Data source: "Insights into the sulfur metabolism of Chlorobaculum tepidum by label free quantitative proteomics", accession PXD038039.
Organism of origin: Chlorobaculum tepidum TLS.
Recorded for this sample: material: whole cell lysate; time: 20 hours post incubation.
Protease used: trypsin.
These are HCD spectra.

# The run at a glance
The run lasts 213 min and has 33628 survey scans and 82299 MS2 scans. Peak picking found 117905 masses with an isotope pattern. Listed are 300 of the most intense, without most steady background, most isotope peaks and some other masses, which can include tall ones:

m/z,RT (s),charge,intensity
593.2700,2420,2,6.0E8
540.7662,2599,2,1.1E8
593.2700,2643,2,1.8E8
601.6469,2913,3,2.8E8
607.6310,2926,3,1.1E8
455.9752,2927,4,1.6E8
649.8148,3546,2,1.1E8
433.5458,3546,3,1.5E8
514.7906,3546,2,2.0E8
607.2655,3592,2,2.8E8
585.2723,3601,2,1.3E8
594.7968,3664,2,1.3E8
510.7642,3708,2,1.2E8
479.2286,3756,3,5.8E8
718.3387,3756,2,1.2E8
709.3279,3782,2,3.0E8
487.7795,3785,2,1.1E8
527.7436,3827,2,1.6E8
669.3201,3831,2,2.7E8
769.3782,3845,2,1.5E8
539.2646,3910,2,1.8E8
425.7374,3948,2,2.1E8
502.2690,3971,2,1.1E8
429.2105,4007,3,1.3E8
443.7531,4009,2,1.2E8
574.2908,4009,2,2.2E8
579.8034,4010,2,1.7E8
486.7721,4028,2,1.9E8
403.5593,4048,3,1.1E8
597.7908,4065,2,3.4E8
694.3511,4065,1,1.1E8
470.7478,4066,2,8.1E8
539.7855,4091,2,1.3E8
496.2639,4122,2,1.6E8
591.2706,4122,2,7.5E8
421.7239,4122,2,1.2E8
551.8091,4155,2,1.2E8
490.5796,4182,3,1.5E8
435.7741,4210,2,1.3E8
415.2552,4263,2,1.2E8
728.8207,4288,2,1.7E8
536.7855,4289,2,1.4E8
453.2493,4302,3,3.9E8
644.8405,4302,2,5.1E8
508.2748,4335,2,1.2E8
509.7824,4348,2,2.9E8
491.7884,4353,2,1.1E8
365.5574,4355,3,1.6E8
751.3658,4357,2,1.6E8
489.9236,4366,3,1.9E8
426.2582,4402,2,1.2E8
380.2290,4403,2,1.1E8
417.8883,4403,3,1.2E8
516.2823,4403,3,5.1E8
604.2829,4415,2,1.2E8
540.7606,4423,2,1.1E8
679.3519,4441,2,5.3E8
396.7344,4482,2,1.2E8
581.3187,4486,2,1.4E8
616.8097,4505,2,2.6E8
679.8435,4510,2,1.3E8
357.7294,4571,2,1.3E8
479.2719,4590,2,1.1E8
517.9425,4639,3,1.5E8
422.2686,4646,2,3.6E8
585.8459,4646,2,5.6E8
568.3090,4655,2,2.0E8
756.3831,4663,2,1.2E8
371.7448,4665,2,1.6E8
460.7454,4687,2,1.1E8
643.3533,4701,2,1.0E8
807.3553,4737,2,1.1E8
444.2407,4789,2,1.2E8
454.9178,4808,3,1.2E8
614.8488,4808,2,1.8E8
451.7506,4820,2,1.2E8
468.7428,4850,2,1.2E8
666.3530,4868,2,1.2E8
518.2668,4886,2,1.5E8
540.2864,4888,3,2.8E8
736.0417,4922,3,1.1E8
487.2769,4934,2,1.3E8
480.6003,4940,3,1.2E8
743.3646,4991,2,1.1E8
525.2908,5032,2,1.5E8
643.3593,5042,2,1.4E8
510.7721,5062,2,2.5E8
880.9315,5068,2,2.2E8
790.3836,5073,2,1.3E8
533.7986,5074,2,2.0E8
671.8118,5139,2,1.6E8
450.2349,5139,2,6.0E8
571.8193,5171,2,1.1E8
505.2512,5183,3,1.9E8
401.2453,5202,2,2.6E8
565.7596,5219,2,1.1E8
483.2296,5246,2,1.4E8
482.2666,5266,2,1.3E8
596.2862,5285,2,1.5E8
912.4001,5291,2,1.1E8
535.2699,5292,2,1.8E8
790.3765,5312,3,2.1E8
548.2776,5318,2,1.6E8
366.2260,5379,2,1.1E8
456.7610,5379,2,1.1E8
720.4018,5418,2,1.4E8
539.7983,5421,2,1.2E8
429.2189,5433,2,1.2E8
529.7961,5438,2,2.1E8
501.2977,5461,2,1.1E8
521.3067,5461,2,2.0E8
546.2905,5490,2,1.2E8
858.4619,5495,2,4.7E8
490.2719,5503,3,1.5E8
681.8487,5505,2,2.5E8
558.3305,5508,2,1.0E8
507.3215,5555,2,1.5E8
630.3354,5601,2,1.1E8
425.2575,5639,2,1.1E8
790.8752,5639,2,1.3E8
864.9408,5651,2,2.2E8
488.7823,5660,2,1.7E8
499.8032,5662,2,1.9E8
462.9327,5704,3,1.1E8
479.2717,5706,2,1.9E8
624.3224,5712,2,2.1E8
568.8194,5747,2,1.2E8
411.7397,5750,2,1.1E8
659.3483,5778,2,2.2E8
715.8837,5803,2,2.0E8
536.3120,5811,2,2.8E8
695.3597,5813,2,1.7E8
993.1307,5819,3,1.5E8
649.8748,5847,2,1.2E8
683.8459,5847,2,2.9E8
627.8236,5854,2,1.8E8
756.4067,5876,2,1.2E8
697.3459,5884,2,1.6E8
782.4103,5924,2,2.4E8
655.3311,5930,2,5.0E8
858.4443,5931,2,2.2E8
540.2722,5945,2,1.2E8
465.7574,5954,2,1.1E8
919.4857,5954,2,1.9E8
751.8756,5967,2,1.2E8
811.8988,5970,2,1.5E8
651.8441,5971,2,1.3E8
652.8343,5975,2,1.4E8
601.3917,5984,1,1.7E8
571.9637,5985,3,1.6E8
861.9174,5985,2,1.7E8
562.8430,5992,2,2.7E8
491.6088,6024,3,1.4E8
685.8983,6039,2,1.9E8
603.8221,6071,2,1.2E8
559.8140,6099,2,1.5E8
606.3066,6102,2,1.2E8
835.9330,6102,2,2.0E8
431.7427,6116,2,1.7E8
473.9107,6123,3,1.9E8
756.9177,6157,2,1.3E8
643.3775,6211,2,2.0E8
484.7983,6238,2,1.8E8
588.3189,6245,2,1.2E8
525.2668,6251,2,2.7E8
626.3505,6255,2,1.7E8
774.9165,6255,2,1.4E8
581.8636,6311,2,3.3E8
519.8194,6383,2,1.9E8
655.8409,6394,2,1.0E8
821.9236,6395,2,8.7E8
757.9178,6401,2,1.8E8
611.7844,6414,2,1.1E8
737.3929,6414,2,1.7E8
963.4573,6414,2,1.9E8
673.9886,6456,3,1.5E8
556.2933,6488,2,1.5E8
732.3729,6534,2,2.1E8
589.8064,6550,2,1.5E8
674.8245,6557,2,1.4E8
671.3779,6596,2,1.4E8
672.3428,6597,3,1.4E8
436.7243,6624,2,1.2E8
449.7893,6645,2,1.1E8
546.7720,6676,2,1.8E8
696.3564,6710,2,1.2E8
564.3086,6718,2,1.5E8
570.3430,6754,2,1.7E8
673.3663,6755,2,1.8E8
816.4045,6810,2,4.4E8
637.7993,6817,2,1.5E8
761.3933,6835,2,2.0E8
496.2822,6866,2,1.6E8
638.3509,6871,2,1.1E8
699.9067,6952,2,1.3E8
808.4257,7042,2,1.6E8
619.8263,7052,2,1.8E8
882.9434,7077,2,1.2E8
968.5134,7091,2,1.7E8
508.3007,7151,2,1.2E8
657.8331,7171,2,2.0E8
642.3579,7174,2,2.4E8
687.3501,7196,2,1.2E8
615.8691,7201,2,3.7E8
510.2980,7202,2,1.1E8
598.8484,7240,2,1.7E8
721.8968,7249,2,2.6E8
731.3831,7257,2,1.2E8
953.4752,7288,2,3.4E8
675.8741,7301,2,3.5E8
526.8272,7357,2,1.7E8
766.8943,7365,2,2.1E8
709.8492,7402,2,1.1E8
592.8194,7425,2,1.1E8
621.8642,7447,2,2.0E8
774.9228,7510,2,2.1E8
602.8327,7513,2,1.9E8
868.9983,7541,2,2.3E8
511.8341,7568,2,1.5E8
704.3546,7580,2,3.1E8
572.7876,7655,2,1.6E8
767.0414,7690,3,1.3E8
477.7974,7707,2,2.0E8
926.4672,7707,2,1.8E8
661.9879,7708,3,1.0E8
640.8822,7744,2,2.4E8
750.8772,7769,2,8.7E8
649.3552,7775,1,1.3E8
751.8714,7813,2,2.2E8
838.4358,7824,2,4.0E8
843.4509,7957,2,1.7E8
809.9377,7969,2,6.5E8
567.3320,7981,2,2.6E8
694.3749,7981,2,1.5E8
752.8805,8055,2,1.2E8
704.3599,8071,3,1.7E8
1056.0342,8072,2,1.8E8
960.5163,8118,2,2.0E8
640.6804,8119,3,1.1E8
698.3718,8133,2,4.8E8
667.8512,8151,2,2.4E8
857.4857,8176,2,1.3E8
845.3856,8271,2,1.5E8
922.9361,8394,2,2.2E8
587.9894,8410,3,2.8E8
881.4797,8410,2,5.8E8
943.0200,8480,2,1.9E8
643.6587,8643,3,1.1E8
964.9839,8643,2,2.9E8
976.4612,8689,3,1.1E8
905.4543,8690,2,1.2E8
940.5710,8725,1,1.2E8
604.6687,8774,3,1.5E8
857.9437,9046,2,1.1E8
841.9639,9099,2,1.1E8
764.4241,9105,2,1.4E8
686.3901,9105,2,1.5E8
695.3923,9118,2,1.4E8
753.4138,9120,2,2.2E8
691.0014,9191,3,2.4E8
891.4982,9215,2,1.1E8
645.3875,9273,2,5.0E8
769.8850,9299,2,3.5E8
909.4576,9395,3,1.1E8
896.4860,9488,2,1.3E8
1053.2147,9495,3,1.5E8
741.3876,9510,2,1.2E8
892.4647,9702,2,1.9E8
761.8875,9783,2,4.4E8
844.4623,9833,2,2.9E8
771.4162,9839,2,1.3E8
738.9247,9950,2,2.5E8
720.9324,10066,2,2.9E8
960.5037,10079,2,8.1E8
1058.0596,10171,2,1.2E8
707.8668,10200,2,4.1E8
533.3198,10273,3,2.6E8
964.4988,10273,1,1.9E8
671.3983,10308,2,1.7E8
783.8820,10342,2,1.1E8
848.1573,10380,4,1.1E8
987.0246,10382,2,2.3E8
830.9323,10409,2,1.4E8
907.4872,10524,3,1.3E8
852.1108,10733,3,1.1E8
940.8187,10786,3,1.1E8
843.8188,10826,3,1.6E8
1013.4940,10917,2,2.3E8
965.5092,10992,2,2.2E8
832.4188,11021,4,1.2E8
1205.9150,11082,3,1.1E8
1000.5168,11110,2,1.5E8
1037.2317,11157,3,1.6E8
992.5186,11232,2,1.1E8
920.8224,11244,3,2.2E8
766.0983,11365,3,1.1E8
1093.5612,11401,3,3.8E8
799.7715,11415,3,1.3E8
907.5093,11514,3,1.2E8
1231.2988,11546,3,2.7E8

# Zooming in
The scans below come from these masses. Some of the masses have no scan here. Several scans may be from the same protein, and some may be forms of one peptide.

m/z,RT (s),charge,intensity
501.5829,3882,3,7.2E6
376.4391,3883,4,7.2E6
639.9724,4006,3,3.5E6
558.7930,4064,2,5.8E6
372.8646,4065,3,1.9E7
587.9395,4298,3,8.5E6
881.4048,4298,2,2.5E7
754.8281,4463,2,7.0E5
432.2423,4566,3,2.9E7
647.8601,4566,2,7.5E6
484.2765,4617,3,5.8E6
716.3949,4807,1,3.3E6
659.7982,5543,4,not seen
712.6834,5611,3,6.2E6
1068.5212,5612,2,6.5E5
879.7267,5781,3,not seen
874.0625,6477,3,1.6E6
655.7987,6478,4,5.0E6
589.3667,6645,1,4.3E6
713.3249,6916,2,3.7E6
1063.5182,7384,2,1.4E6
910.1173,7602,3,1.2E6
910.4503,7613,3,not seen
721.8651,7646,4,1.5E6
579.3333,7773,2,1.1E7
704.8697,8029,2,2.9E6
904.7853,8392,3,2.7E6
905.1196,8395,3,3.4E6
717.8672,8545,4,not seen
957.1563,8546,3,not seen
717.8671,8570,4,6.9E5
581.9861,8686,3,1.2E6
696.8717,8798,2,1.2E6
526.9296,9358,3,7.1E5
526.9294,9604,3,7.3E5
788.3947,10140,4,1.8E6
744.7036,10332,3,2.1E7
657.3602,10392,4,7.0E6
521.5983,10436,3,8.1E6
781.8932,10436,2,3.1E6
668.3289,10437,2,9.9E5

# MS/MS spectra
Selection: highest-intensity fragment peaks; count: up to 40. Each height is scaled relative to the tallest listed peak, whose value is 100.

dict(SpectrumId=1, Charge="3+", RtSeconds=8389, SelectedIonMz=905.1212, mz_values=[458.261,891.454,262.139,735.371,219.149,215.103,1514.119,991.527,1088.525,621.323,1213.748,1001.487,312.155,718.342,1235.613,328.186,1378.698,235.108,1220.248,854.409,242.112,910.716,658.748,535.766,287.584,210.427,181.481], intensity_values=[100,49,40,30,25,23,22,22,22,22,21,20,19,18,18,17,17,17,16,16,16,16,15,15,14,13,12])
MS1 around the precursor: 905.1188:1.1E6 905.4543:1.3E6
Annotated peaks:
y2 +DK: 262.139
y4 +PV: 458.261
y5 +Y: 621.323
y6 +N: 735.371
y8 +GV: 891.454
y13: 1378.698
b2 +VD: 215.103
b3 +L: 328.186
b9: 1001.487
b10 +S: 1088.525
b11 +F: 1235.613
y6-NH3: 718.342
b10-H2O^2+: 535.766
SF internal: 235.108
PVD internal: 312.155
Assignment: VDLMKEEGVSFVTGTEVGVNYPVDK picked at isotope +1
Match confidence: 90%
Protein: Glutamate synthase, small subunit (gltD-2, Q8KFC5)

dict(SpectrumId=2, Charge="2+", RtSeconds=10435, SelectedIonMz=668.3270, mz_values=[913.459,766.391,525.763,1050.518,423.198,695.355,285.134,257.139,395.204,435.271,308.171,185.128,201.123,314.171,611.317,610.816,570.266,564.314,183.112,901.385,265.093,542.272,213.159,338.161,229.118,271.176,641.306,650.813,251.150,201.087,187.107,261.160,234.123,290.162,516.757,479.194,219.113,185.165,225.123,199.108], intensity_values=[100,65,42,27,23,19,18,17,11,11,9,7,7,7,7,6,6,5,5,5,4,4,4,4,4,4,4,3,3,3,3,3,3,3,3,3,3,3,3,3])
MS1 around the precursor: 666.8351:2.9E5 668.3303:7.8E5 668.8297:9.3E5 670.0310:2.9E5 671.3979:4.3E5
Annotated peaks:
y3 +FLR: 435.271
y4 +E: 564.314
y5 +M: 695.355
y6 +A: 766.391
y7 +F: 913.459
y8 +H: 1050.518
y8^2+: 525.763
y10^2+ +GI: 610.816
b4: 423.198
b5 +F: 570.266
b6 +A: 641.306
b8 +ME: 901.385
y2-NH3: 271.176
y8-H2O^2+: 516.757
a4: 395.204
a5: 542.272
FA internal: 219.113
IH internal: 251.150
HF-CO internal: 257.139
FL internal: 261.160
HF internal: 285.134
GIH internal: 308.171
FAME internal: 479.194
y10^2+ M+1: 611.317
Assignment: DGIHFAMEFLR
Match confidence: 99%
Protein: Glutamate synthase, small subunit (gltD-2, Q8KFC5)

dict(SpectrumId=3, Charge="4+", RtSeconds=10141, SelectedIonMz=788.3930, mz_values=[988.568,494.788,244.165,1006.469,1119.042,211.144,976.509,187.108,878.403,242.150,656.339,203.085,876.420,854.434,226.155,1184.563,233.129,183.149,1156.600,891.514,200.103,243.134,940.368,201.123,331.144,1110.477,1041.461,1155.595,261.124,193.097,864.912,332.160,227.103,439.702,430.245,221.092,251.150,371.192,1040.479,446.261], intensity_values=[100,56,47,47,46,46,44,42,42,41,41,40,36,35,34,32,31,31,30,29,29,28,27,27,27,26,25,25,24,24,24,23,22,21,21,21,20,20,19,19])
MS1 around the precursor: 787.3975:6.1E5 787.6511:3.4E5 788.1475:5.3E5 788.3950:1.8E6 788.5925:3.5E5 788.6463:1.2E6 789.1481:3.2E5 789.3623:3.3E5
Annotated peaks:
y2 +PK: 244.165
y3 +W: 430.245
y5 +PE: 656.339
y13^2+: 864.912
y16^2+ +PAD: 1006.469
y18^2+ +PK: 1119.042
y19^2+ +M: 1184.563
b2 +SV: 187.108
y2-H2O: 226.155
QLE internal: 371.192
Assignment: SVIQLEIMPKPADFRQEDNPWPEWPK
Match confidence: 90%
Protein: Glutamate synthase, small subunit (gltD-2, Q8KFC5)

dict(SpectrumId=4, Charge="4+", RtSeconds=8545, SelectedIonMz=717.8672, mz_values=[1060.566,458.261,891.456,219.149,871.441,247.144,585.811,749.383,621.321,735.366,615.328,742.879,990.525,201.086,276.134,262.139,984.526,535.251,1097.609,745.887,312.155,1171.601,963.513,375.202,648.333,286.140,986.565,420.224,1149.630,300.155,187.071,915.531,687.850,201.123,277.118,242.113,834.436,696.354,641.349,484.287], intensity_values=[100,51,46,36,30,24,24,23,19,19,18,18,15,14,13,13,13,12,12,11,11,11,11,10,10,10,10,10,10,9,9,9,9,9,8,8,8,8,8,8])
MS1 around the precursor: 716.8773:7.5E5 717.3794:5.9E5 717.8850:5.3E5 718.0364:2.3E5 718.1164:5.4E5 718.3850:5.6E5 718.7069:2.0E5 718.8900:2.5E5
Annotated peaks:
y2 +DK: 262.139
y4 +PV: 458.261
y5 +Y: 621.321
y6 +N: 735.366
y7 +V: 834.436
y8 +G: 891.456
y9 +V: 990.525
b4: 484.287
b5 +M: 615.328
b12^2+: 696.354
b13^2+ +V: 745.887
EGV internal: 286.140
PVD internal: 312.155
Assignment: RVDLMKEEGVSFVTGTEVGVNYPVDK
Match confidence: 90%
Protein: Glutamate synthase, small subunit (gltD-2, Q8KFC5)
Looks chimeric with: VFQPTLTLDWSK (2+), giving b2 247.144, b3 375.202, y3 420.224, y4 535.251, y5 648.333, y6 749.383, y8 963.513, y9 1060.566

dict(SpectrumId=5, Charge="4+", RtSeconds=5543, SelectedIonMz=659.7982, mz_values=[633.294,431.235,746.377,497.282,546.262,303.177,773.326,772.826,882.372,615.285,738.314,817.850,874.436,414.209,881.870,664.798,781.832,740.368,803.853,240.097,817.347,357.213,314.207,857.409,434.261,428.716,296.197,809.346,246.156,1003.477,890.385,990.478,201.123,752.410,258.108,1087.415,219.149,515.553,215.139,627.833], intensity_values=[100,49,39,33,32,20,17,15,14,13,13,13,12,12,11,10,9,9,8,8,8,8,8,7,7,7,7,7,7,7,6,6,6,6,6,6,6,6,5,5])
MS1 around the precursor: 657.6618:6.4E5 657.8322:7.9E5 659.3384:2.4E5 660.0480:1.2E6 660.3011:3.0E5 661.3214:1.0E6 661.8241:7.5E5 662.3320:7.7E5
Annotated peaks:
y2 +AR: 246.156
y3 +G: 303.177
y4 +Q: 431.235
y5 +D: 546.262
y6 +S: 633.294
y7 +L: 746.377
y8 +Q: 874.436
y9 +E: 1003.477
b3 +IKD: 357.213
b10^2+: 664.798
b11^2+ +M[Oxidation]: 738.314
b12^2+ +S: 781.832
b13^2+ +A: 817.347
b14^2+ +E: 881.870
y4-NH3: 414.209
y6-H2O: 615.285
y8-NH3: 857.409
y8-H2O^2+: 428.716
b12-H2O^2+: 772.826
LS internal: 201.123
EQ-H2O internal: 240.097
EQ internal: 258.108
b12-H2O^2+ M+1: 773.326
b13^2+ M+1: 817.850
b14^2+ M+1: 882.372
Assignment: IKDWNEFHEEM[Oxidation]SAEQLSDQGAR
Match confidence: 99%
Protein: Glutamate synthase, small subunit (gltD-2, Q8KFC5)

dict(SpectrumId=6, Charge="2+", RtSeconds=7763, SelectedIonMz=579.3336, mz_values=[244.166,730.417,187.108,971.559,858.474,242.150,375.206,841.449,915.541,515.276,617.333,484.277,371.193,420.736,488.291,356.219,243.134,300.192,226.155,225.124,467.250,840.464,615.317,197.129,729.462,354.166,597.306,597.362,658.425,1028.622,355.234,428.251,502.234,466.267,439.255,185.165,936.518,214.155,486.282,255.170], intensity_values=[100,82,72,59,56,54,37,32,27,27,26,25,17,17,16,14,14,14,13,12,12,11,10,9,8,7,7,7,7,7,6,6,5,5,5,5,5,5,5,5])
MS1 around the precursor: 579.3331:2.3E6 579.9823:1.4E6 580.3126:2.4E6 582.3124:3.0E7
Annotated peaks:
y2 +PK: 244.166
y3 +M: 375.206
y4 +I: 488.291
y5 +E: 617.333
y6 +L: 730.417
y7 +Q: 858.474
y8 +I: 971.559
y8^2+: 486.282
b2 +SV: 187.108
b3 +I: 300.192
b4 +Q: 428.251
y2-H2O: 226.155
y7-H2O: 840.464
y7-NH3: 841.449
y7-H2O^2+: 420.736
IQ-CO internal: 214.155
LE-H2O internal: 225.124
IQ internal: 242.150
LE internal: 243.134
IQL internal: 355.234
LEI internal: 356.219
QLE internal: 371.193
IQLE internal: 484.277
Assignment: SVIQLEIMPK
Match confidence: 99%
Protein: Glutamate synthase, small subunit (gltD-2, Q8KFC5)

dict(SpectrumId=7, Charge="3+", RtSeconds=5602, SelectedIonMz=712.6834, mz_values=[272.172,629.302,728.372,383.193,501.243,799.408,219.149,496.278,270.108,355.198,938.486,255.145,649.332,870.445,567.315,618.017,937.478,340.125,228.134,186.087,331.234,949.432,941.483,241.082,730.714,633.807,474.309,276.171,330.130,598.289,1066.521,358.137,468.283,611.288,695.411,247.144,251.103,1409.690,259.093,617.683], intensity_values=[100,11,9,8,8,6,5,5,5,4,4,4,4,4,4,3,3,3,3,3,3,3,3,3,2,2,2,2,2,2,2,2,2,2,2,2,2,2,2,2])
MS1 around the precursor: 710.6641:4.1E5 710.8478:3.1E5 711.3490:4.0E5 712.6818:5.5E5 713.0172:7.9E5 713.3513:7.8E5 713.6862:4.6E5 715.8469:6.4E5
Annotated peaks:
y2 +PR: 272.172
y5 +GGD: 501.243
y6 +Q: 629.302
y7 +V: 728.372
y8 +A: 799.408
y9 +A: 870.445
y10 +A: 941.483
b2 +VF: 247.144
b4 +KV: 474.309
b8: 937.478
b9 +E: 1066.521
b10^2+ +E: 598.289
b11^2+ +A: 633.807
y2-NH3: 255.145
y6-H2O: 611.288
a2: 219.149
GQ internal: 186.087
VQ internal: 228.134
EE-H2O internal: 241.082
EE internal: 259.093
GDP internal: 270.108
FK internal: 276.171
EEA internal: 330.130
QGGD internal: 358.137
Assignment: VFKVDYGQEEAAAVQGGDPR
Match confidence: 99%
Protein: Glutamate synthase, small subunit (gltD-2, Q8KFC5)

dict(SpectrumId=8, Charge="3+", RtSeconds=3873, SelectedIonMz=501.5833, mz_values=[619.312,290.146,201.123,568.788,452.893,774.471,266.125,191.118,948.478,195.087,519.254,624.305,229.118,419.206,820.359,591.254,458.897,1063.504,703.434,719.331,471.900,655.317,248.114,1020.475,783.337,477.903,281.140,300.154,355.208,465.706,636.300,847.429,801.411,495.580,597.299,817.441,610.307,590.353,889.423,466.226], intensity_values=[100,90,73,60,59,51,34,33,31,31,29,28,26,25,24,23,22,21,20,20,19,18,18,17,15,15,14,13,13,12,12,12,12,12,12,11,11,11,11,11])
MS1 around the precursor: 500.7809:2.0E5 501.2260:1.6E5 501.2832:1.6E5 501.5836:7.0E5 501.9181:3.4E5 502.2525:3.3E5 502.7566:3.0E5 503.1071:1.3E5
Annotated peaks:
y2 +DR: 290.146
y4^2+ +RD: 281.140
y8^2+: 519.254
y9^2+ +V: 568.788
y10^2+ +T: 619.312
y11^3+ +H: 458.897
y12^3+ +G: 477.903
b3 +AGH: 266.125
y6-NH3: 820.359
y8-NH3: 1020.475
y10-H2O^2+: 610.307
b3-H2O: 248.114
parent-H2O^3+: 495.580
Assignment: AGHTVTVFERDDR
Match confidence: 90%
Protein: Glutamate synthase, small subunit (gltD-2, Q8KFC5)

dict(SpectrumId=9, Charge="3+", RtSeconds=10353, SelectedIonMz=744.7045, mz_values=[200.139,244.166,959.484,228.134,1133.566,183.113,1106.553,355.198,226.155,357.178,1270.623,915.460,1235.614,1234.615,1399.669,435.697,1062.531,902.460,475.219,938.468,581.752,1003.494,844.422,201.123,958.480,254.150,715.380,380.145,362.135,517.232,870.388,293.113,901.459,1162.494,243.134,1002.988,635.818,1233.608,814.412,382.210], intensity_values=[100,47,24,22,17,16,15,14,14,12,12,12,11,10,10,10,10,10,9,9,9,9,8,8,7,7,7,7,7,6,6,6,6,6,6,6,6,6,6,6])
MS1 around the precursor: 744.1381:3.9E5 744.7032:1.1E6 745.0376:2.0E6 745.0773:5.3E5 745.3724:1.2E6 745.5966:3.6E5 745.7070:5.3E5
Annotated peaks:
y2 +PK: 244.166
y6: 715.380
y7 +E: 844.422
y8 +A: 915.460
y9 +F: 1062.531
y10 +A: 1133.566
y11 +H: 1270.623
y11^2+: 635.818
y12 +E: 1399.669
y16^2+: 938.468
y17^2+ +E: 1002.988
b2 +NI: 228.134
b3 +E: 357.178
y2-H2O: 226.155
y3-H2O: 355.198
a2: 200.139
SI-H2O internal: 183.113
SI internal: 201.123
IE internal: 243.134
EY internal: 293.113
EYS-H2O internal: 362.135
EYS internal: 380.145
y17^2+ M+1: 1003.494
Assignment: NIEYSIIEHAFAEGWVEPK
Match confidence: 99%
Protein: Glutamate synthase, small subunit (gltD-2, Q8KFC5)

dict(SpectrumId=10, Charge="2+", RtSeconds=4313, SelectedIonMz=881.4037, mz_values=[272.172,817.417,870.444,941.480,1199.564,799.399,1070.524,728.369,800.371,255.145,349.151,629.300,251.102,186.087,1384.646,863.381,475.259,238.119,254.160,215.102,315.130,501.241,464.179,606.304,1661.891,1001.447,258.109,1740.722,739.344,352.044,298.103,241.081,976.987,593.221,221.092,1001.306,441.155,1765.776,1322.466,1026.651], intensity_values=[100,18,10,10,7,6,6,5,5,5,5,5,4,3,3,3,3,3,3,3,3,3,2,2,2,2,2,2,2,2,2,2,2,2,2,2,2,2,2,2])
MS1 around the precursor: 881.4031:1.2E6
Compared with scan 7, the neutral mass is about 374.24 Da lighter. Shared peaks include that scan's y2, y5, y6, y7, y8, y9 and y10.
Annotated peaks:
y2 +PR: 272.172
y5 +GGD: 501.241
y6 +Q: 629.300
y7 +V: 728.369
y8 +A: 799.399
y9 +A: 870.444
y10 +A: 941.480
y11 +E: 1070.524
y12 +E: 1199.564
y14 +GQ: 1384.646
b2 +VD: 215.102
y2-H2O: 254.160
y2-NH3: 255.145
GQ internal: 186.087
YG internal: 221.092
QE internal: 258.109
GQE internal: 315.130
YGQ internal: 349.151
DYGQ internal: 464.179
Assignment: VDYGQEEAAAVQGGDPR
Match confidence: 99%
Protein: Glutamate synthase, small subunit (gltD-2, Q8KFC5)

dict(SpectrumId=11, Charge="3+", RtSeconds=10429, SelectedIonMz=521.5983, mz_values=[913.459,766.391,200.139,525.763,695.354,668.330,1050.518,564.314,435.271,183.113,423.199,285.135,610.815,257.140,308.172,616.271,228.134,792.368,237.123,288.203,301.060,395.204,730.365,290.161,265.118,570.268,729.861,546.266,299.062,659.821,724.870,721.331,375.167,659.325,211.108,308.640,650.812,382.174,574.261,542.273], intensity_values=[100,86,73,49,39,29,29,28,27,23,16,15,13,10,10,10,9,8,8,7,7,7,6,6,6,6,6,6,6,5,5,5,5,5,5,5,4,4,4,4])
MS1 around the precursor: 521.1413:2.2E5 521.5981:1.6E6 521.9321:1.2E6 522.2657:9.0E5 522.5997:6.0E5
Compared with scan 2, this peptide measures about 227.13 Da heavier. The two peak together, so the shorter may have broken off the longer in the ion source. Recurring here: scan 2's y3, y4, y5, y6, y7, y8, y8^2+ and y10^2+.
Annotated peaks:
y2 +LR: 288.203
y3 +F: 435.271
y4 +E: 564.314
y5 +M: 695.354
y6 +A: 766.391
y7 +F: 913.459
y8 +H: 1050.518
y8^2+: 525.763
y10^2+ +GI: 610.815
y11^2+ +D: 668.330
y12^2+ +L: 724.870
b2 +NL: 228.134
y11-H2O^2+: 659.325
y11-NH3^2+: 659.821
b2-NH3: 211.108
b4-H2O: 382.174
a2: 200.139
HF-CO internal: 257.140
HF internal: 285.135
GIH internal: 308.172
DGIH internal: 423.199
Assignment: NLDGIHFAMEFLR
Match confidence: 99%
Protein: Glutamate synthase, small subunit (gltD-2, Q8KFC5)

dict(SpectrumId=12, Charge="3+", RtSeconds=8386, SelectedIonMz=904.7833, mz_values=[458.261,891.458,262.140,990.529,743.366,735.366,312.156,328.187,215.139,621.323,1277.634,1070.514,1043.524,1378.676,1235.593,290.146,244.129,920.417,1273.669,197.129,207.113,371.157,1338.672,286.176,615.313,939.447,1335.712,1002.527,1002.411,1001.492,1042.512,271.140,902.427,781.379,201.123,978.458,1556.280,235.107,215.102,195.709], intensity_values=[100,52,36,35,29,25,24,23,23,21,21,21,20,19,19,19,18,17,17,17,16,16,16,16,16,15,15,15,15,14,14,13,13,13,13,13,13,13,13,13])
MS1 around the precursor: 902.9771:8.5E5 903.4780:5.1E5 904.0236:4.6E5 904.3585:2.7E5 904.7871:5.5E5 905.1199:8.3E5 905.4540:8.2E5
Compared with scan 4, the neutral mass is about 156.11 Da lighter. Shared peaks include scan 4's y2, y4, y5, y6, y8 and y9.
Annotated peaks:
y2 +DK: 262.140
y4 +PV: 458.261
y5 +Y: 621.323
y6 +N: 735.366
y8 +GV: 891.458
y9 +V: 990.529
y12 +GTE: 1277.634
y13 +T: 1378.676
b2 +VD: 215.102
b3 +L: 328.187
b8: 902.427
b9 +V: 1001.492
b11 +SF: 1235.593
y2-H2O: 244.129
b10-H2O: 1070.514
PV internal: 197.129
VT internal: 201.123
SF-CO internal: 207.113
SF internal: 235.107
GVN internal: 271.140
PVD internal: 312.156
Assignment: VDLMKEEGVSFVTGTEVGVNYPVDK
Match confidence: 99%
Protein: Glutamate synthase, small subunit (gltD-2, Q8KFC5)

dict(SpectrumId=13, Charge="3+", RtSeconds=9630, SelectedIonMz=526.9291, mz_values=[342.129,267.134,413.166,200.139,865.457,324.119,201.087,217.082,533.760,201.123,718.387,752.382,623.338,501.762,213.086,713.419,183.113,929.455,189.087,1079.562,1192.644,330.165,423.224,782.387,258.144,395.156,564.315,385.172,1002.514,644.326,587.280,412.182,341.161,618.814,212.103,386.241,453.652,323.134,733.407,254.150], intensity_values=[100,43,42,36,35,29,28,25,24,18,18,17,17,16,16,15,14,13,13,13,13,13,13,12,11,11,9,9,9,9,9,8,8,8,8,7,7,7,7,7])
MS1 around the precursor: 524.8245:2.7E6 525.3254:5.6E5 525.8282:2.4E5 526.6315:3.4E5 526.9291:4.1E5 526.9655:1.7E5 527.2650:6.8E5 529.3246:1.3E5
Relative to scan 11, this peptide measures about 15.99 Da heavier. The peaks in common include that scan's y4. Shifted by that mass, divided by the ion's charge: scan 11's y6 to 782.387, y7 to 929.455, y8^2+ to 533.760, y10^2+ to 618.814.
Annotated peaks:
y4: 564.315
y6 +AM[Oxidation]: 782.387
y7 +F: 929.455
y8^2+ +H: 533.760
y10^2+ +GI: 618.814
y6-CH4SO: 718.387
y7-CH4SO: 865.457
y8-CH4SO: 1002.514
y8-CH4SO^2+: 501.762
a2: 200.139
Assignment: NLDGIHFAM[Oxidation]EFLR
Match confidence: 90%
Protein: Glutamate synthase, small subunit (gltD-2, Q8KFC5)
Looks chimeric with: ISGKIDVLESLFEK (3+), giving b2 201.123, b3 258.144, b4 386.241, y3 423.224, y5 623.338, b7 713.419, y6 752.382, y9 1079.562, y10 1192.644

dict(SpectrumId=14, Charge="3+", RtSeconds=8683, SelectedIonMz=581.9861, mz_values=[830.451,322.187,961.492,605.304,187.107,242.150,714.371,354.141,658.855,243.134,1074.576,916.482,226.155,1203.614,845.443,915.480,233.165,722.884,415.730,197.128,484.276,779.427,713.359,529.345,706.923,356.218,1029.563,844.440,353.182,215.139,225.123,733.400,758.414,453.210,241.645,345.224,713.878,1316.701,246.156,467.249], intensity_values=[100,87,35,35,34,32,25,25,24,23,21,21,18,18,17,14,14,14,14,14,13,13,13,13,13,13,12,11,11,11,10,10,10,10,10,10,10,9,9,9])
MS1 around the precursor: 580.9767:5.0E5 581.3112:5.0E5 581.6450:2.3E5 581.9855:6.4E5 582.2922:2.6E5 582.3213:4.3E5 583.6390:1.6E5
Against scan 6, the neutral mass is about 586.28 Da heavier. The peaks in common include that scan's b2. Shifted by that mass: that scan's y2 to 830.451 (y7 here), y3 to 961.492 (y8 here), y4 to 1074.576 (y9 here), y5 to 1203.614 (y10 here), y6 to 1316.701 (y11 here).
Annotated peaks:
y2 +FR: 322.187
y5 +PAD: 605.304
y6 +K: 733.400
y7 +P: 830.451
y7^2+: 415.730
y8 +M: 961.492
y9 +I: 1074.576
y10 +E: 1203.614
y11 +L: 1316.701
y11^2+: 658.855
y12^2+ +Q: 722.884
y13^2+ +I: 779.427
b2 +SV: 187.107
y12-H2O^2+: 713.878
y12-NH3^2+: 714.371
LE-CO internal: 215.139
LE-H2O internal: 225.123
PK internal: 226.155
IQ internal: 242.150
LE internal: 243.134
LEI internal: 356.218
IQLE internal: 484.276
Assignment: SVIQLEIMPKPADFR
Match confidence: 99%
Protein: Glutamate synthase, small subunit (gltD-2, Q8KFC5)

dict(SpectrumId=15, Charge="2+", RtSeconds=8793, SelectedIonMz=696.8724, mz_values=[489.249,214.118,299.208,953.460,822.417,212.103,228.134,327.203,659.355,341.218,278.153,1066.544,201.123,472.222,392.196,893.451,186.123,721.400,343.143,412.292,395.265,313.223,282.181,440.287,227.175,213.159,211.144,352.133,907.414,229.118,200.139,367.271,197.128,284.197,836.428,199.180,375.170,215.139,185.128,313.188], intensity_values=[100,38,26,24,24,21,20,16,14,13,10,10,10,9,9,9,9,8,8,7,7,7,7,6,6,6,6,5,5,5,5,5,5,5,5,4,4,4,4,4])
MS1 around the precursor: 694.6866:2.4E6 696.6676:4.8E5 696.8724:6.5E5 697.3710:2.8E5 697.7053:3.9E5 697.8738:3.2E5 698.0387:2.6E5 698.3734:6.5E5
Annotated peaks:
y2 +MK: 278.153
y3 +N: 392.196
y4 +P: 489.249
y6 +GI: 659.355
y7 +Y: 822.417
y8 +M: 953.460
y9 +L: 1066.544
b3 +VGG: 214.118
b4 +L: 327.203
b5 +L: 440.287
y3-NH3: 375.170
y4-NH3: 472.222
a3: 186.123
a4: 299.208
a5: 412.292
LL-CO internal: 199.180
IP internal: 211.144
PN internal: 212.103
LL internal: 227.175
GGL internal: 228.134
GLL internal: 284.197
GGLL internal: 341.218
PNM internal: 343.143
MYG internal: 352.133
Assignment: VGGLLMYGIPNMK
Match confidence: 99%
Protein: Glutamate synthase, small subunit (gltD-2, Q8KFC5)

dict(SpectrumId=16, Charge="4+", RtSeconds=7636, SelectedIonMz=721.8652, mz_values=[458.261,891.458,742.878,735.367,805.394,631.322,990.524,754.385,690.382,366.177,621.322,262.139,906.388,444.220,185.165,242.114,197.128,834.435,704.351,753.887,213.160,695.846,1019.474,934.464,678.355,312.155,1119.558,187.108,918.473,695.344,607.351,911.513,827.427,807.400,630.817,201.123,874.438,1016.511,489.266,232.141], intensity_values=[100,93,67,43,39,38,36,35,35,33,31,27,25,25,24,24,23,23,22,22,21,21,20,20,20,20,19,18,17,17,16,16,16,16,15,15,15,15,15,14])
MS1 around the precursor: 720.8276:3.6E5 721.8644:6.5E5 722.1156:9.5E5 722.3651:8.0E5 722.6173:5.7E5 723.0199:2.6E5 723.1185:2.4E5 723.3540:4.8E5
Compared with scan 4, this peptide measures about 15.99 Da heavier. Shared peaks include scan 4's y2, y4, y5, y6, y7, y8 and y9. Shifted by that mass, divided by the ion's charge: that scan's b5 to 631.322, b12^2+ to 704.351, b13^2+ to 753.887.
Annotated peaks:
y2 +DK: 262.139
y4 +PV: 458.261
y5 +Y: 621.322
y6 +N: 735.367
y7 +V: 834.435
y8 +G: 891.458
y9 +V: 990.524
y10 +E: 1119.558
b5: 631.322
b11^2+: 630.817
b12^2+ +F: 704.351
b13^2+ +V: 753.887
y8-NH3: 874.438
b12-H2O^2+: 695.344
VS internal: 187.108
PV internal: 197.128
VT internal: 201.123
PVD internal: 312.155
b12-H2O^2+ M+1: 695.846
b13^2+ M+1: 754.385
Assignment: RVDLM[Oxidation]KEEGVSFVTGTEVGVNYPVDK
Match confidence: 99%
Protein: Glutamate synthase, small subunit (gltD-2, Q8KFC5)

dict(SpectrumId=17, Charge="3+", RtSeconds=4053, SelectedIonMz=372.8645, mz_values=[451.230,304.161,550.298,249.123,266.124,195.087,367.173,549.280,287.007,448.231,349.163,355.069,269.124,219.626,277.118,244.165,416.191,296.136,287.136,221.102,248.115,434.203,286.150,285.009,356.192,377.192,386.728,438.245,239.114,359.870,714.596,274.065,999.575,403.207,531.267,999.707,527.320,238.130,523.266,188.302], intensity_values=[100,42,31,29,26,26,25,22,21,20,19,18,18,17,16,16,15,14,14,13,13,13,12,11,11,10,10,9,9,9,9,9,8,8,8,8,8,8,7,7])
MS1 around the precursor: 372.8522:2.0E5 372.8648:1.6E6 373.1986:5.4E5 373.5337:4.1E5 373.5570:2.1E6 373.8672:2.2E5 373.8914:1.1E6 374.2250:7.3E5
Annotated peaks:
y2 +ER: 304.161
y3 +F: 451.230
y4 +V: 550.298
b3 +AGH: 266.124
b4 +T: 367.173
y2-H2O: 286.150
y2-NH3: 287.136
y3-NH3: 434.203
b3-H2O: 248.115
b4-H2O: 349.163
b5-H2O: 448.231
b6-H2O: 549.280
a3: 238.130
GH internal: 195.087
HT-H2O internal: 221.102
HT internal: 239.114
FE-CO internal: 249.123
FE internal: 277.118
GHT internal: 296.136
Assignment: AGHTVTVFER
Match confidence: 99%
Protein: Glutamate synthase, small subunit (gltD-2, Q8KFC5)

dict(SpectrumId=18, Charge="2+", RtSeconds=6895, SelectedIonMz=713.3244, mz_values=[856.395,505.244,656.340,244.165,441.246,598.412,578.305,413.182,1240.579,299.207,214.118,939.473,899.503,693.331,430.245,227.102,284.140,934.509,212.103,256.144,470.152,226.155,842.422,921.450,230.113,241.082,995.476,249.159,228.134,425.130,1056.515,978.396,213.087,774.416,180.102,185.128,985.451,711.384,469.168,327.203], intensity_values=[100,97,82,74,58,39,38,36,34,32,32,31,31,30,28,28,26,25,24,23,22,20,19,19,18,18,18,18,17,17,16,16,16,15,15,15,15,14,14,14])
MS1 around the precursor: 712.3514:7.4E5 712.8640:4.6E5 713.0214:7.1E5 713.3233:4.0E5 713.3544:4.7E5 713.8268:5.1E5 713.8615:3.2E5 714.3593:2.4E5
Against scan 3, the neutral mass is about 1724.91 Da lighter. Shared peaks include scan 3's y2, y3 and y5.
Annotated peaks:
y2 +PK: 244.165
y3 +W: 430.245
y5 +PE: 656.340
y6 +W: 842.422
y7 +P: 939.473
y2-H2O: 226.155
b2-NH3: 241.082
b4-H2O: 469.168
b4-NH3: 470.152
b8-H2O: 978.396
a2: 230.113
WPE internal: 413.182
Assignment: QEDNPWPEWPK
Match confidence: 99%
Protein: Glutamate synthase, small subunit (gltD-2, Q8KFC5)
Looks chimeric with: VGGLLM[Oxidation]YGIPNM[Oxidation]K (2+), giving b3 214.118, b4 327.203, y4 505.244, y8 985.451

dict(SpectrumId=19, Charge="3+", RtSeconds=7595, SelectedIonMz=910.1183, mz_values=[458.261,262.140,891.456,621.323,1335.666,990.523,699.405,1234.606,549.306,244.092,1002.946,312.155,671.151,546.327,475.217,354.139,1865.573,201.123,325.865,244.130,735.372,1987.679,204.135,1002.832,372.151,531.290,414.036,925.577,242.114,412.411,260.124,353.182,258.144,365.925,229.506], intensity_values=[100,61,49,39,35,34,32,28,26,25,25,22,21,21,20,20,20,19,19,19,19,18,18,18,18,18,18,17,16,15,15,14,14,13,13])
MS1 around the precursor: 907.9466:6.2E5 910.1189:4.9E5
Relative to scan 12, the neutral mass is about 16.01 Da heavier. Recurring here: that scan's y2, y4, y5, y6, y8 and y9.
Annotated peaks:
y2 +DK: 262.140
y4 +PV: 458.261
y5 +Y: 621.323
y6 +N: 735.372
y8 +GV: 891.456
y9 +V: 990.523
b4: 475.217
y2-H2O: 244.130
TGT-H2O internal: 242.114
VTG internal: 258.144
TGT internal: 260.124
PVD internal: 312.155
Assignment: VDLM[Oxidation]KEEGVSFVTGTEVGVNYPVDK
Match confidence: 90%
Protein: Glutamate synthase, small subunit (gltD-2, Q8KFC5)

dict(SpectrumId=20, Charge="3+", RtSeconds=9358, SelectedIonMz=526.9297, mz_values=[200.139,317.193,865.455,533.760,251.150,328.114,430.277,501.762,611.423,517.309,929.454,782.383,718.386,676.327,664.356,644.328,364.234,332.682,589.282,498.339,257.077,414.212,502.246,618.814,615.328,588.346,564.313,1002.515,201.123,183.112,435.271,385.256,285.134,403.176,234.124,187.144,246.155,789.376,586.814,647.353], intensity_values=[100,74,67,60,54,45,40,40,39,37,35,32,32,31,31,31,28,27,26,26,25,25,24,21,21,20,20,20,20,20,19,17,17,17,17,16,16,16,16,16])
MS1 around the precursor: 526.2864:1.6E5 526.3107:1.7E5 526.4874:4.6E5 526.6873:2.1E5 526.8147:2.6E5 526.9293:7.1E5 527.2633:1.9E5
The same precursor as scan 13, but 5 min earlier. Shared peaks include scan 13's y4, y6, y7, y8^2+ and y10^2+.
Annotated peaks:
y3 +FLR: 435.271
y4 +E: 564.313
y6 +AM[Oxidation]: 782.383
y7 +F: 929.454
y8^2+ +H: 533.760
y10^2+ +GI: 618.814
y11^2+ +D: 676.327
y5-CH4SO: 647.353
y6-CH4SO: 718.386
y7-CH4SO: 865.455
y8-CH4SO: 1002.515
y8-CH4SO^2+: 501.762
y10-CH4SO^2+: 586.814
y11-CH4SO^2+: 644.328
a2: 200.139
Assignment: NLDGIHFAM[Oxidation]EFLR
Match confidence: 99%
Protein: Glutamate synthase, small subunit (gltD-2, Q8KFC5)

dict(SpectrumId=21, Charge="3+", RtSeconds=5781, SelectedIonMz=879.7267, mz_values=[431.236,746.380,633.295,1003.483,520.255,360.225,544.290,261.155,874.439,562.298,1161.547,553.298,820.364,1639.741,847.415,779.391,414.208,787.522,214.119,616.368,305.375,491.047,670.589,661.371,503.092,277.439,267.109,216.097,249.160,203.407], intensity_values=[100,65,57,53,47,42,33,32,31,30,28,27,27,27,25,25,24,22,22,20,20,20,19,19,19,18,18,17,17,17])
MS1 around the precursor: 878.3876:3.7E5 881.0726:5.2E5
Annotated peaks:
y4: 431.236
y6 +SD: 633.295
y7 +L: 746.380
y8 +Q: 874.439
y9 +E: 1003.483
y11 +SA: 1161.547
y4-NH3: 414.208
y15-CH4SO: 1639.741
Assignment: IKDWNEFHEEM[Oxidation]SAEQLSDQGAR picked at isotope +1
Match confidence: 75%
Runners-up: IKDW[Oxidation]NEFHEEMSAEQLSDQGAR picked at isotope +1 [10%]
Localization is not certain.
Protein: Glutamate synthase, small subunit (gltD-2, Q8KFC5)

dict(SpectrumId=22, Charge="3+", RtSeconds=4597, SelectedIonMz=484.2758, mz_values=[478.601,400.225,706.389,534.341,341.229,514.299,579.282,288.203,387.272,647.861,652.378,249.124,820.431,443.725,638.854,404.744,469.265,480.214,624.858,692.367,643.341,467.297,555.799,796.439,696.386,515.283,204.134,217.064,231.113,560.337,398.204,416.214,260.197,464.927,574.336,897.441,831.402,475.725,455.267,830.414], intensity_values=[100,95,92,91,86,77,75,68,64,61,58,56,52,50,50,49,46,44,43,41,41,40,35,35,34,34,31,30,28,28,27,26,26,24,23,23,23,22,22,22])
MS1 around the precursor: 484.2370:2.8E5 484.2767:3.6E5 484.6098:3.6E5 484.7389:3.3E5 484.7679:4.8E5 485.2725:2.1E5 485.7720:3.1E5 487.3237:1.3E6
Annotated peaks:
y4: 514.299
y5 +E: 643.341
y6^2+ +R: 400.225
y9^2+ +PVD: 555.799
y11^2+ +AL: 647.861
b3 +RAL: 341.229
b6 +PVD: 652.378
b7^2+ +R: 404.744
b8^2+ +E: 469.265
b10^2+ +PL: 574.336
b11^2+ +E: 638.854
y7-NH3: 897.441
parent-NH3^3+: 478.601
Assignment: RALPVDREPLER
Match confidence: 99%
Protein: Glutamate synthase, small subunit (gltD-2, Q8KFC5)
Looks chimeric with: M[Oxidation]NGDFVIR (2+), giving y2 288.203, y3 387.272, y4 534.341, y6 706.389, y7 820.431

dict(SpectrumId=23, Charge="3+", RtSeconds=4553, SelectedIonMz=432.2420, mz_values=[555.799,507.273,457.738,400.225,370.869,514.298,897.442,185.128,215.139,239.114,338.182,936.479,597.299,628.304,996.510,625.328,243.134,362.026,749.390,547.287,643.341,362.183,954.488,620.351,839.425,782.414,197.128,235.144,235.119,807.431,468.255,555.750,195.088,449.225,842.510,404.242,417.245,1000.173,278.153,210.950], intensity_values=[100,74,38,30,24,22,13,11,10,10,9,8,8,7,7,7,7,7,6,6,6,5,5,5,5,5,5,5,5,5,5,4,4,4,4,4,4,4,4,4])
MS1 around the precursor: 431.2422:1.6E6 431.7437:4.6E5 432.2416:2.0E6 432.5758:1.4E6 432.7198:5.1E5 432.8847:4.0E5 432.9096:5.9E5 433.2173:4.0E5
Compared with scan 22, the neutral mass is about 156.10 Da lighter. Recurring here: scan 22's y4, y5, y6^2+ and y9^2+. Moved by the same mass: that scan's b3 to 185.128 (b2 here).
Annotated peaks:
y3 +LER: 417.245
y4 +P: 514.298
y5 +E: 643.341
y6^2+ +R: 400.225
y7^2+ +D: 457.738
y8^2+ +V: 507.273
y9^2+ +P: 555.799
y9^3+: 370.869
b2 +AL: 185.128
y5-H2O: 625.328
y6-NH3: 782.414
y7-NH3: 897.442
y7-NH3^2+: 449.225
y8-NH3: 996.510
y9-NH3^2+: 547.287
PV internal: 197.128
LE-CO internal: 215.139
LE internal: 243.134
PVDR internal: 468.255
PVDRE internal: 597.299
Assignment: ALPVDREPLER
Match confidence: 99%
Protein: Glutamate synthase, small subunit (gltD-2, Q8KFC5)

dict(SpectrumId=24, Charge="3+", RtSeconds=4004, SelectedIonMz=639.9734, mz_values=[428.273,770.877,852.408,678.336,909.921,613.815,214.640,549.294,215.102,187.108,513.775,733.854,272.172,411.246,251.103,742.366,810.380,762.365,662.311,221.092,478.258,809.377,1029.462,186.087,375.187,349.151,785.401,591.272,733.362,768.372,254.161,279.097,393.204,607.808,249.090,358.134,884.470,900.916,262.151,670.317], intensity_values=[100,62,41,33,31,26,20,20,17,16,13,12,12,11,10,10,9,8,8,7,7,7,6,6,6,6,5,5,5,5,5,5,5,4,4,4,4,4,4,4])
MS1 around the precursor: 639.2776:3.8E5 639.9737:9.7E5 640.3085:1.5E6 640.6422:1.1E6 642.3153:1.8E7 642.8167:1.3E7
Compared with scan 10, the neutral mass is about 156.11 Da heavier. Shared peaks include scan 10's b2. Shifted by that mass: that scan's y2 to 428.273 (y3 here), y6 to 785.401 (y7 here), y7 to 884.470 (y8 here).
Annotated peaks:
y3 +PRR: 428.273
y3^2+: 214.640
y7: 785.401
y7^2+: 393.204
y8 +V: 884.470
y9^2+ +A: 478.258
y10^2+ +A: 513.775
y11^2+ +A: 549.294
y12^2+ +E: 613.815
y13^2+ +E: 678.336
y14^2+ +Q: 742.366
y15^2+ +G: 770.877
y16^2+ +Y: 852.408
y17^2+ +D: 909.921
b2 +VD: 215.102
y3-NH3: 411.246
y7-NH3: 768.372
y14-H2O^2+: 733.362
y14-NH3^2+: 733.854
y15-NH3^2+: 762.365
y17-H2O^2+: 900.916
a2: 187.108
GQ internal: 186.087
YG internal: 221.092
DY-CO internal: 251.103
PR internal: 254.161
DY internal: 279.097
YGQ internal: 349.151
QGGD internal: 358.134
Assignment: VDYGQEEAAAVQGGDPRR
Match confidence: 99%
Protein: Glutamate synthase, small subunit (gltD-2, Q8KFC5)

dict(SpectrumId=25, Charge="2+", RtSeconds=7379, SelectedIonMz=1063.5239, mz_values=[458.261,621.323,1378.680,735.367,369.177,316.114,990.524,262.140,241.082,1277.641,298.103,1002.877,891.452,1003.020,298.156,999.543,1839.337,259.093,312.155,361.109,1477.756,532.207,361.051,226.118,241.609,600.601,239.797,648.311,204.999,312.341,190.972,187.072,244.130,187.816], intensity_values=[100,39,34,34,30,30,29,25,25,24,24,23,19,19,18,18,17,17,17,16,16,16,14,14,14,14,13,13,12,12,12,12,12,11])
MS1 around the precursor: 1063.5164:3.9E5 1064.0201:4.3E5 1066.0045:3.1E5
Compared with scan 12, the neutral mass is about 586.29 Da lighter. The peaks in common include that scan's y2, y4, y5, y6, y8, y9, y12 and y13.
Annotated peaks:
y2 +DK: 262.140
y4 +PV: 458.261
y5 +Y: 621.323
y6 +N: 735.367
y8 +GV: 891.452
y9 +V: 990.524
y12 +GTE: 1277.641
y13 +T: 1378.680
y14 +V: 1477.756
b2 +EE: 259.093
b3 +G: 316.114
y2-H2O: 244.130
b2-H2O: 241.082
b3-H2O: 298.103
EG internal: 187.072
PVD internal: 312.155
Assignment: EEGVSFVTGTEVGVNYPVDK
Match confidence: 90%
Protein: Glutamate synthase, small subunit (gltD-2, Q8KFC5)

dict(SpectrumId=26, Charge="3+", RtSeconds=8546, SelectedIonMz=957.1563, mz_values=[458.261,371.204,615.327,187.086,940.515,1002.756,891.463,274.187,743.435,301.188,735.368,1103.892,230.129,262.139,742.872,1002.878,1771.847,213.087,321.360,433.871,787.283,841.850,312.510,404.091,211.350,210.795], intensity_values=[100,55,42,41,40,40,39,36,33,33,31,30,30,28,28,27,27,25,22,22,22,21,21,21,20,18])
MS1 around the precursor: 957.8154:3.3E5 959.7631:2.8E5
Annotated peaks:
y2 +DK: 262.139
y4 +PV: 458.261
y6 +NY: 735.368
y8 +GV: 891.463
b3 +RVD: 371.204
b5 +LM: 615.327
Assignment: RVDLMKEEGVSFVTGTEVGVNYPVDK picked at isotope +1
Match confidence: 90%
Protein: Glutamate synthase, small subunit (gltD-2, Q8KFC5)

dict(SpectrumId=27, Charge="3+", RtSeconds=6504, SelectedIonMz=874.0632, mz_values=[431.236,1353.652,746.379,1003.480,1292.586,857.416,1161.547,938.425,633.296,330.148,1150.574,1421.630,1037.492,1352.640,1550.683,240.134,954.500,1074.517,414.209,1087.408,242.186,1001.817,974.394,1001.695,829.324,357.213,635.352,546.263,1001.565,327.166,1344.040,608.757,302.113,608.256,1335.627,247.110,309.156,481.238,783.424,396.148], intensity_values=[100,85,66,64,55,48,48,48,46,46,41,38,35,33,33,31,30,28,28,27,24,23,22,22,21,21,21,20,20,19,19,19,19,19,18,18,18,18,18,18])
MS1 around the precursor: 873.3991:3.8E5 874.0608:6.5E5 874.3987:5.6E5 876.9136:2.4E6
Compared with scan 5, this peptide measures about 16.00 Da lighter. Recurring here: scan 5's b3, y4, y5, y6, y7 and y9.
Annotated peaks:
y4: 431.236
y5 +D: 546.263
y6 +S: 633.296
y7 +L: 746.379
y9 +EQ: 1003.480
y10 +A: 1074.517
y11 +S: 1161.547
y12 +M: 1292.586
y13 +E: 1421.630
y14 +E: 1550.683
b2 +IK: 242.186
b3 +D: 357.213
y4-NH3: 414.209
y8-NH3: 857.416
DW internal: 302.113
HEE internal: 396.148
Assignment: IKDWNEFHEEMSAEQLSDQGAR
Match confidence: 99%
Protein: Glutamate synthase, small subunit (gltD-2, Q8KFC5)

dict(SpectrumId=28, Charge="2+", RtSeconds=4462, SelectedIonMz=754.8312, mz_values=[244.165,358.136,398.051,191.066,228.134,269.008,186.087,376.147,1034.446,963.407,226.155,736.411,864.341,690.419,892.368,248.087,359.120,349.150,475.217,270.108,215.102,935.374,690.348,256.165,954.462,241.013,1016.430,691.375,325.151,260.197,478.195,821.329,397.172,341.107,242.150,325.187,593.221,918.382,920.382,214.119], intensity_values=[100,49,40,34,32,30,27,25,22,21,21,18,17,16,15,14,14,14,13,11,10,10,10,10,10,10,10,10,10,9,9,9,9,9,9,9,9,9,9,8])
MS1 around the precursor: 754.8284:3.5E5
Against scan 10, the neutral mass is about 253.14 Da lighter. The peaks in common include that scan's b2. Shifted by that mass: scan 10's y6 to 376.147 (y4 here), y7 to 475.217 (y5 here).
Annotated peaks:
y2 +GD: 191.066
y3 +G: 248.087
y4 +Q: 376.147
y5 +V: 475.217
b2 +VD: 215.102
b7: 821.329
b8 +A: 892.368
b9 +A: 963.407
b10 +A: 1034.446
y4-H2O: 358.136
y4-NH3: 359.120
b10-H2O: 1016.430
AAA internal: 214.119
AAV internal: 242.150
YGQ internal: 349.150
YGQE internal: 478.195
Assignment: VDYGQEEAAAVQGGD
Match confidence: 99%
Protein: Glutamate synthase, small subunit (gltD-2, Q8KFC5)

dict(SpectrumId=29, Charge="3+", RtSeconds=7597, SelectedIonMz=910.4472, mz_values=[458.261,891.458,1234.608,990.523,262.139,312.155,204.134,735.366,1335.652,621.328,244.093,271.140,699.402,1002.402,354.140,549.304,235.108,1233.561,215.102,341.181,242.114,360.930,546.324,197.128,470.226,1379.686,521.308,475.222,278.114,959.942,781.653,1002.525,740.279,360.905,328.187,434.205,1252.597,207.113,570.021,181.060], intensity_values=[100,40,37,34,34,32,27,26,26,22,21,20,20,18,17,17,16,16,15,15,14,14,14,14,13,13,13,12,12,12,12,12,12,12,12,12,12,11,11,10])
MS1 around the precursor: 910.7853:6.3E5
Annotated peaks:
y2 +DK: 262.139
y4 +PV: 458.261
y5 +Y: 621.328
y6 +N: 735.366
y8 +GV: 891.458
y9 +V: 990.523
b2 +VD: 215.102
b3 +L: 328.187
b4 +M[Oxidation]: 475.222
GVN internal: 271.140
PVD internal: 312.155
GVNY internal: 434.205
Assignment: VDLM[Oxidation]KEEGVSFVTGTEVGVNYPVDK picked at isotope +1
Match confidence: 90%
Protein: Glutamate synthase, small subunit (gltD-2, Q8KFC5)

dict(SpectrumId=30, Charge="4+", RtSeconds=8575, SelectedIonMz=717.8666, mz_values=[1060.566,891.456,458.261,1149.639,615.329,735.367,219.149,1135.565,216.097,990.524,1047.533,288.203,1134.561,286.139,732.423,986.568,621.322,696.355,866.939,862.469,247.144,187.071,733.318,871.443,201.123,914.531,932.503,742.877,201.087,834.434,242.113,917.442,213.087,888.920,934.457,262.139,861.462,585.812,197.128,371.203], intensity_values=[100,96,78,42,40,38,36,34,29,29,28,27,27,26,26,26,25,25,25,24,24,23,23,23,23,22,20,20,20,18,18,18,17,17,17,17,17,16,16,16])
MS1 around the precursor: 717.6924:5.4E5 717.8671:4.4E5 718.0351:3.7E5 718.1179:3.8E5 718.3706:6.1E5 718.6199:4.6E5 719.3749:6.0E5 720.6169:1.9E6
Same precursor as scan 4. Recurring here: scan 4's b12^2+, y2, y4, y5, y6, y7, y8 and y9.
Annotated peaks:
y2 +DK: 262.139
y4 +PV: 458.261
y5 +Y: 621.322
y6 +N: 735.367
y7 +V: 834.434
y8 +G: 891.456
y9 +V: 990.524
b3 +RVD: 371.203
b5 +LM: 615.329
b12^2+: 696.355
b16-NH3^2+: 866.939
EGV internal: 286.139
Assignment: RVDLMKEEGVSFVTGTEVGVNYPVDK
Match confidence: 90%
Protein: Glutamate synthase, small subunit (gltD-2, Q8KFC5)

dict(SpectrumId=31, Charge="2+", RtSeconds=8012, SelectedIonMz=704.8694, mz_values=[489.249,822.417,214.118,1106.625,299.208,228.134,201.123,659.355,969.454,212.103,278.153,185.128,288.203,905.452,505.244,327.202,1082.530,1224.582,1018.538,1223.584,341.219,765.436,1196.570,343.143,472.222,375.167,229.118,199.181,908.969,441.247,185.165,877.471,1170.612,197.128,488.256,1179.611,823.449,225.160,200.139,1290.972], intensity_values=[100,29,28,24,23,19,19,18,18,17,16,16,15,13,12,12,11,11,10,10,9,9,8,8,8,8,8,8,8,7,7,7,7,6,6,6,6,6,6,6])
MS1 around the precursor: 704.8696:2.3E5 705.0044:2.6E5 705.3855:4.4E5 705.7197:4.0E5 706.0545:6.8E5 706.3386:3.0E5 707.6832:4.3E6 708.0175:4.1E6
Relative to scan 15, the neutral mass is about 15.99 Da heavier. Shared peaks include that scan's b3, b4, y2, y4, y6 and y7. Shifted by that mass: scan 15's y8 to 969.454, y9 to 1082.530.
Annotated peaks:
y2 +MK: 278.153
y4 +PN: 489.249
y6 +GI: 659.355
y7 +Y: 822.417
y8 +M[Oxidation]: 969.454
y9 +L: 1082.530
b3 +VGG: 214.118
b4 +L: 327.202
y3-NH3: 375.167
y4-NH3: 472.222
y8-CH4SO: 905.452
y9-CH4SO: 1018.538
a4: 299.208
PN internal: 212.103
GGL internal: 228.134
GGLL internal: 341.219
PNM internal: 343.143
Assignment: VGGLLM[Oxidation]YGIPNMK
Match confidence: 99%
Protein: Glutamate synthase, small subunit (gltD-2, Q8KFC5)

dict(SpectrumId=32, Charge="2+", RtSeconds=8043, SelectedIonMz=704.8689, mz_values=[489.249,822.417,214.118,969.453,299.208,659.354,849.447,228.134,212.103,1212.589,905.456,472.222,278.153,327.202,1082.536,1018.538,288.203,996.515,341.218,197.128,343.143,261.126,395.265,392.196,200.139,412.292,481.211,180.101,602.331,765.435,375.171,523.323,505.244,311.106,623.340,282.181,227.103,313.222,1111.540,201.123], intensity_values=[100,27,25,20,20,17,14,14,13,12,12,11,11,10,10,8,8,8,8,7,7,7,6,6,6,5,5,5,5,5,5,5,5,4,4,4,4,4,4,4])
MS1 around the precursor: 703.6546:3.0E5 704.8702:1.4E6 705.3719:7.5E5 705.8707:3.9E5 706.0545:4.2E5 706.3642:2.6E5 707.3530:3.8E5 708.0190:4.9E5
The same precursor as scan 31. Shared peaks include that scan's b3, b4, y2, y4, y6, y7, y8 and y9.
Annotated peaks:
y2 +MK: 278.153
y3 +N: 392.196
y4 +P: 489.249
y5 +I: 602.331
y6 +G: 659.354
y7 +Y: 822.417
y8 +M[Oxidation]: 969.453
y9 +L: 1082.536
b3 +VGG: 214.118
b4 +L: 327.202
y2-NH3: 261.126
y3-NH3: 375.171
y4-NH3: 472.222
y8-CH4SO: 905.456
y9-CH4SO: 1018.538
b6-CH4SO: 523.323
a4: 299.208
PN internal: 212.103
GGL internal: 228.134
M[Oxidation]Y internal: 311.106
GGLL internal: 341.218
PNM internal: 343.143
LM[Oxidation]YG internal: 481.211
Assignment: VGGLLM[Oxidation]YGIPNMK
Match confidence: 99%
Protein: Glutamate synthase, small subunit (gltD-2, Q8KFC5)

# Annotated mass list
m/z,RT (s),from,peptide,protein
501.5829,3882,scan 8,AGHTVTVFERDDR,gltD-2
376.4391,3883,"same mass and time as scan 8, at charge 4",AGHTVTVFERDDR,gltD-2
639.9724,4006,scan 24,VDYGQEEAAAVQGGDPRR,gltD-2
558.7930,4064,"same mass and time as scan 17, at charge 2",AGHTVTVFER,gltD-2
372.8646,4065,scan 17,AGHTVTVFER,gltD-2
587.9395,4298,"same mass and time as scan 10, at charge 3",VDYGQEEAAAVQGGDPR,gltD-2
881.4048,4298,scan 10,VDYGQEEAAAVQGGDPR,gltD-2
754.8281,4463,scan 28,VDYGQEEAAAVQGGD,gltD-2
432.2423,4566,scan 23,ALPVDREPLER,gltD-2
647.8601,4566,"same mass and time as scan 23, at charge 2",ALPVDREPLER,gltD-2
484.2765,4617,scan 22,RALPVDREPLER,gltD-2
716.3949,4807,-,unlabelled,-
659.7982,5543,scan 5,IKDWNEFHEEM[Oxidation]SAEQLSDQGAR,gltD-2
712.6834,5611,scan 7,VFKVDYGQEEAAAVQGGDPR,gltD-2
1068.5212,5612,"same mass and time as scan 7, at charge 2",VFKVDYGQEEAAAVQGGDPR,gltD-2
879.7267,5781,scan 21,IKDWNEFHEEM[Oxidation]SAEQLSDQGAR picked at isotope +1 (site uncertain),gltD-2
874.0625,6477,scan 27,IKDWNEFHEEMSAEQLSDQGAR,gltD-2
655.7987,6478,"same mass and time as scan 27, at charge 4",IKDWNEFHEEMSAEQLSDQGAR,gltD-2
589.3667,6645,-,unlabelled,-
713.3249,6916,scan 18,QEDNPWPEWPK,gltD-2
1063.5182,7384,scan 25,EEGVSFVTGTEVGVNYPVDK,gltD-2
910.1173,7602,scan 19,VDLM[Oxidation]KEEGVSFVTGTEVGVNYPVDK,gltD-2
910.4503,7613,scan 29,VDLM[Oxidation]KEEGVSFVTGTEVGVNYPVDK picked at isotope +1,gltD-2
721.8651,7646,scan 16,RVDLM[Oxidation]KEEGVSFVTGTEVGVNYPVDK,gltD-2
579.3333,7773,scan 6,SVIQLEIMPK,gltD-2
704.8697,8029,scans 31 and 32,VGGLLM[Oxidation]YGIPNMK,gltD-2
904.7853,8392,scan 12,VDLMKEEGVSFVTGTEVGVNYPVDK,gltD-2
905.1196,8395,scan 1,VDLMKEEGVSFVTGTEVGVNYPVDK picked at isotope +1,gltD-2
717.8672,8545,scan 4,RVDLMKEEGVSFVTGTEVGVNYPVDK,gltD-2
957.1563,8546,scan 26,RVDLMKEEGVSFVTGTEVGVNYPVDK picked at isotope +1,gltD-2
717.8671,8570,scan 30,RVDLMKEEGVSFVTGTEVGVNYPVDK,gltD-2
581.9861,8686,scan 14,SVIQLEIMPKPADFR,gltD-2
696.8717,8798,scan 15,VGGLLMYGIPNMK,gltD-2
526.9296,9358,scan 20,NLDGIHFAM[Oxidation]EFLR,gltD-2
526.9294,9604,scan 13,NLDGIHFAM[Oxidation]EFLR,gltD-2
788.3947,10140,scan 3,SVIQLEIMPKPADFRQEDNPWPEWPK,gltD-2
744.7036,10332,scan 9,NIEYSIIEHAFAEGWVEPK,gltD-2
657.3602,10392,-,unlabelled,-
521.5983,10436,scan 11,NLDGIHFAMEFLR,gltD-2
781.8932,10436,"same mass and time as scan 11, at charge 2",NLDGIHFAMEFLR,gltD-2
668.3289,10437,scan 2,DGIHFAMEFLR,gltD-2

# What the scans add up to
- Scans 1, 2, 3, 4, 5, 6, 7, 8, 9, 10, 11, 12, 13, 14, 15, 16, 17, 18, 19, 20, 21, 22, 23, 24, 25, 26, 27, 28, 29, 30, 31 and 32: 20 peptides of Glutamate synthase, small subunit (gltD-2, Q8KFC5). These scans cover residues 12-45, 127-145, 174-199, 209-234, 260-272 and 316-362 of its 490 residues.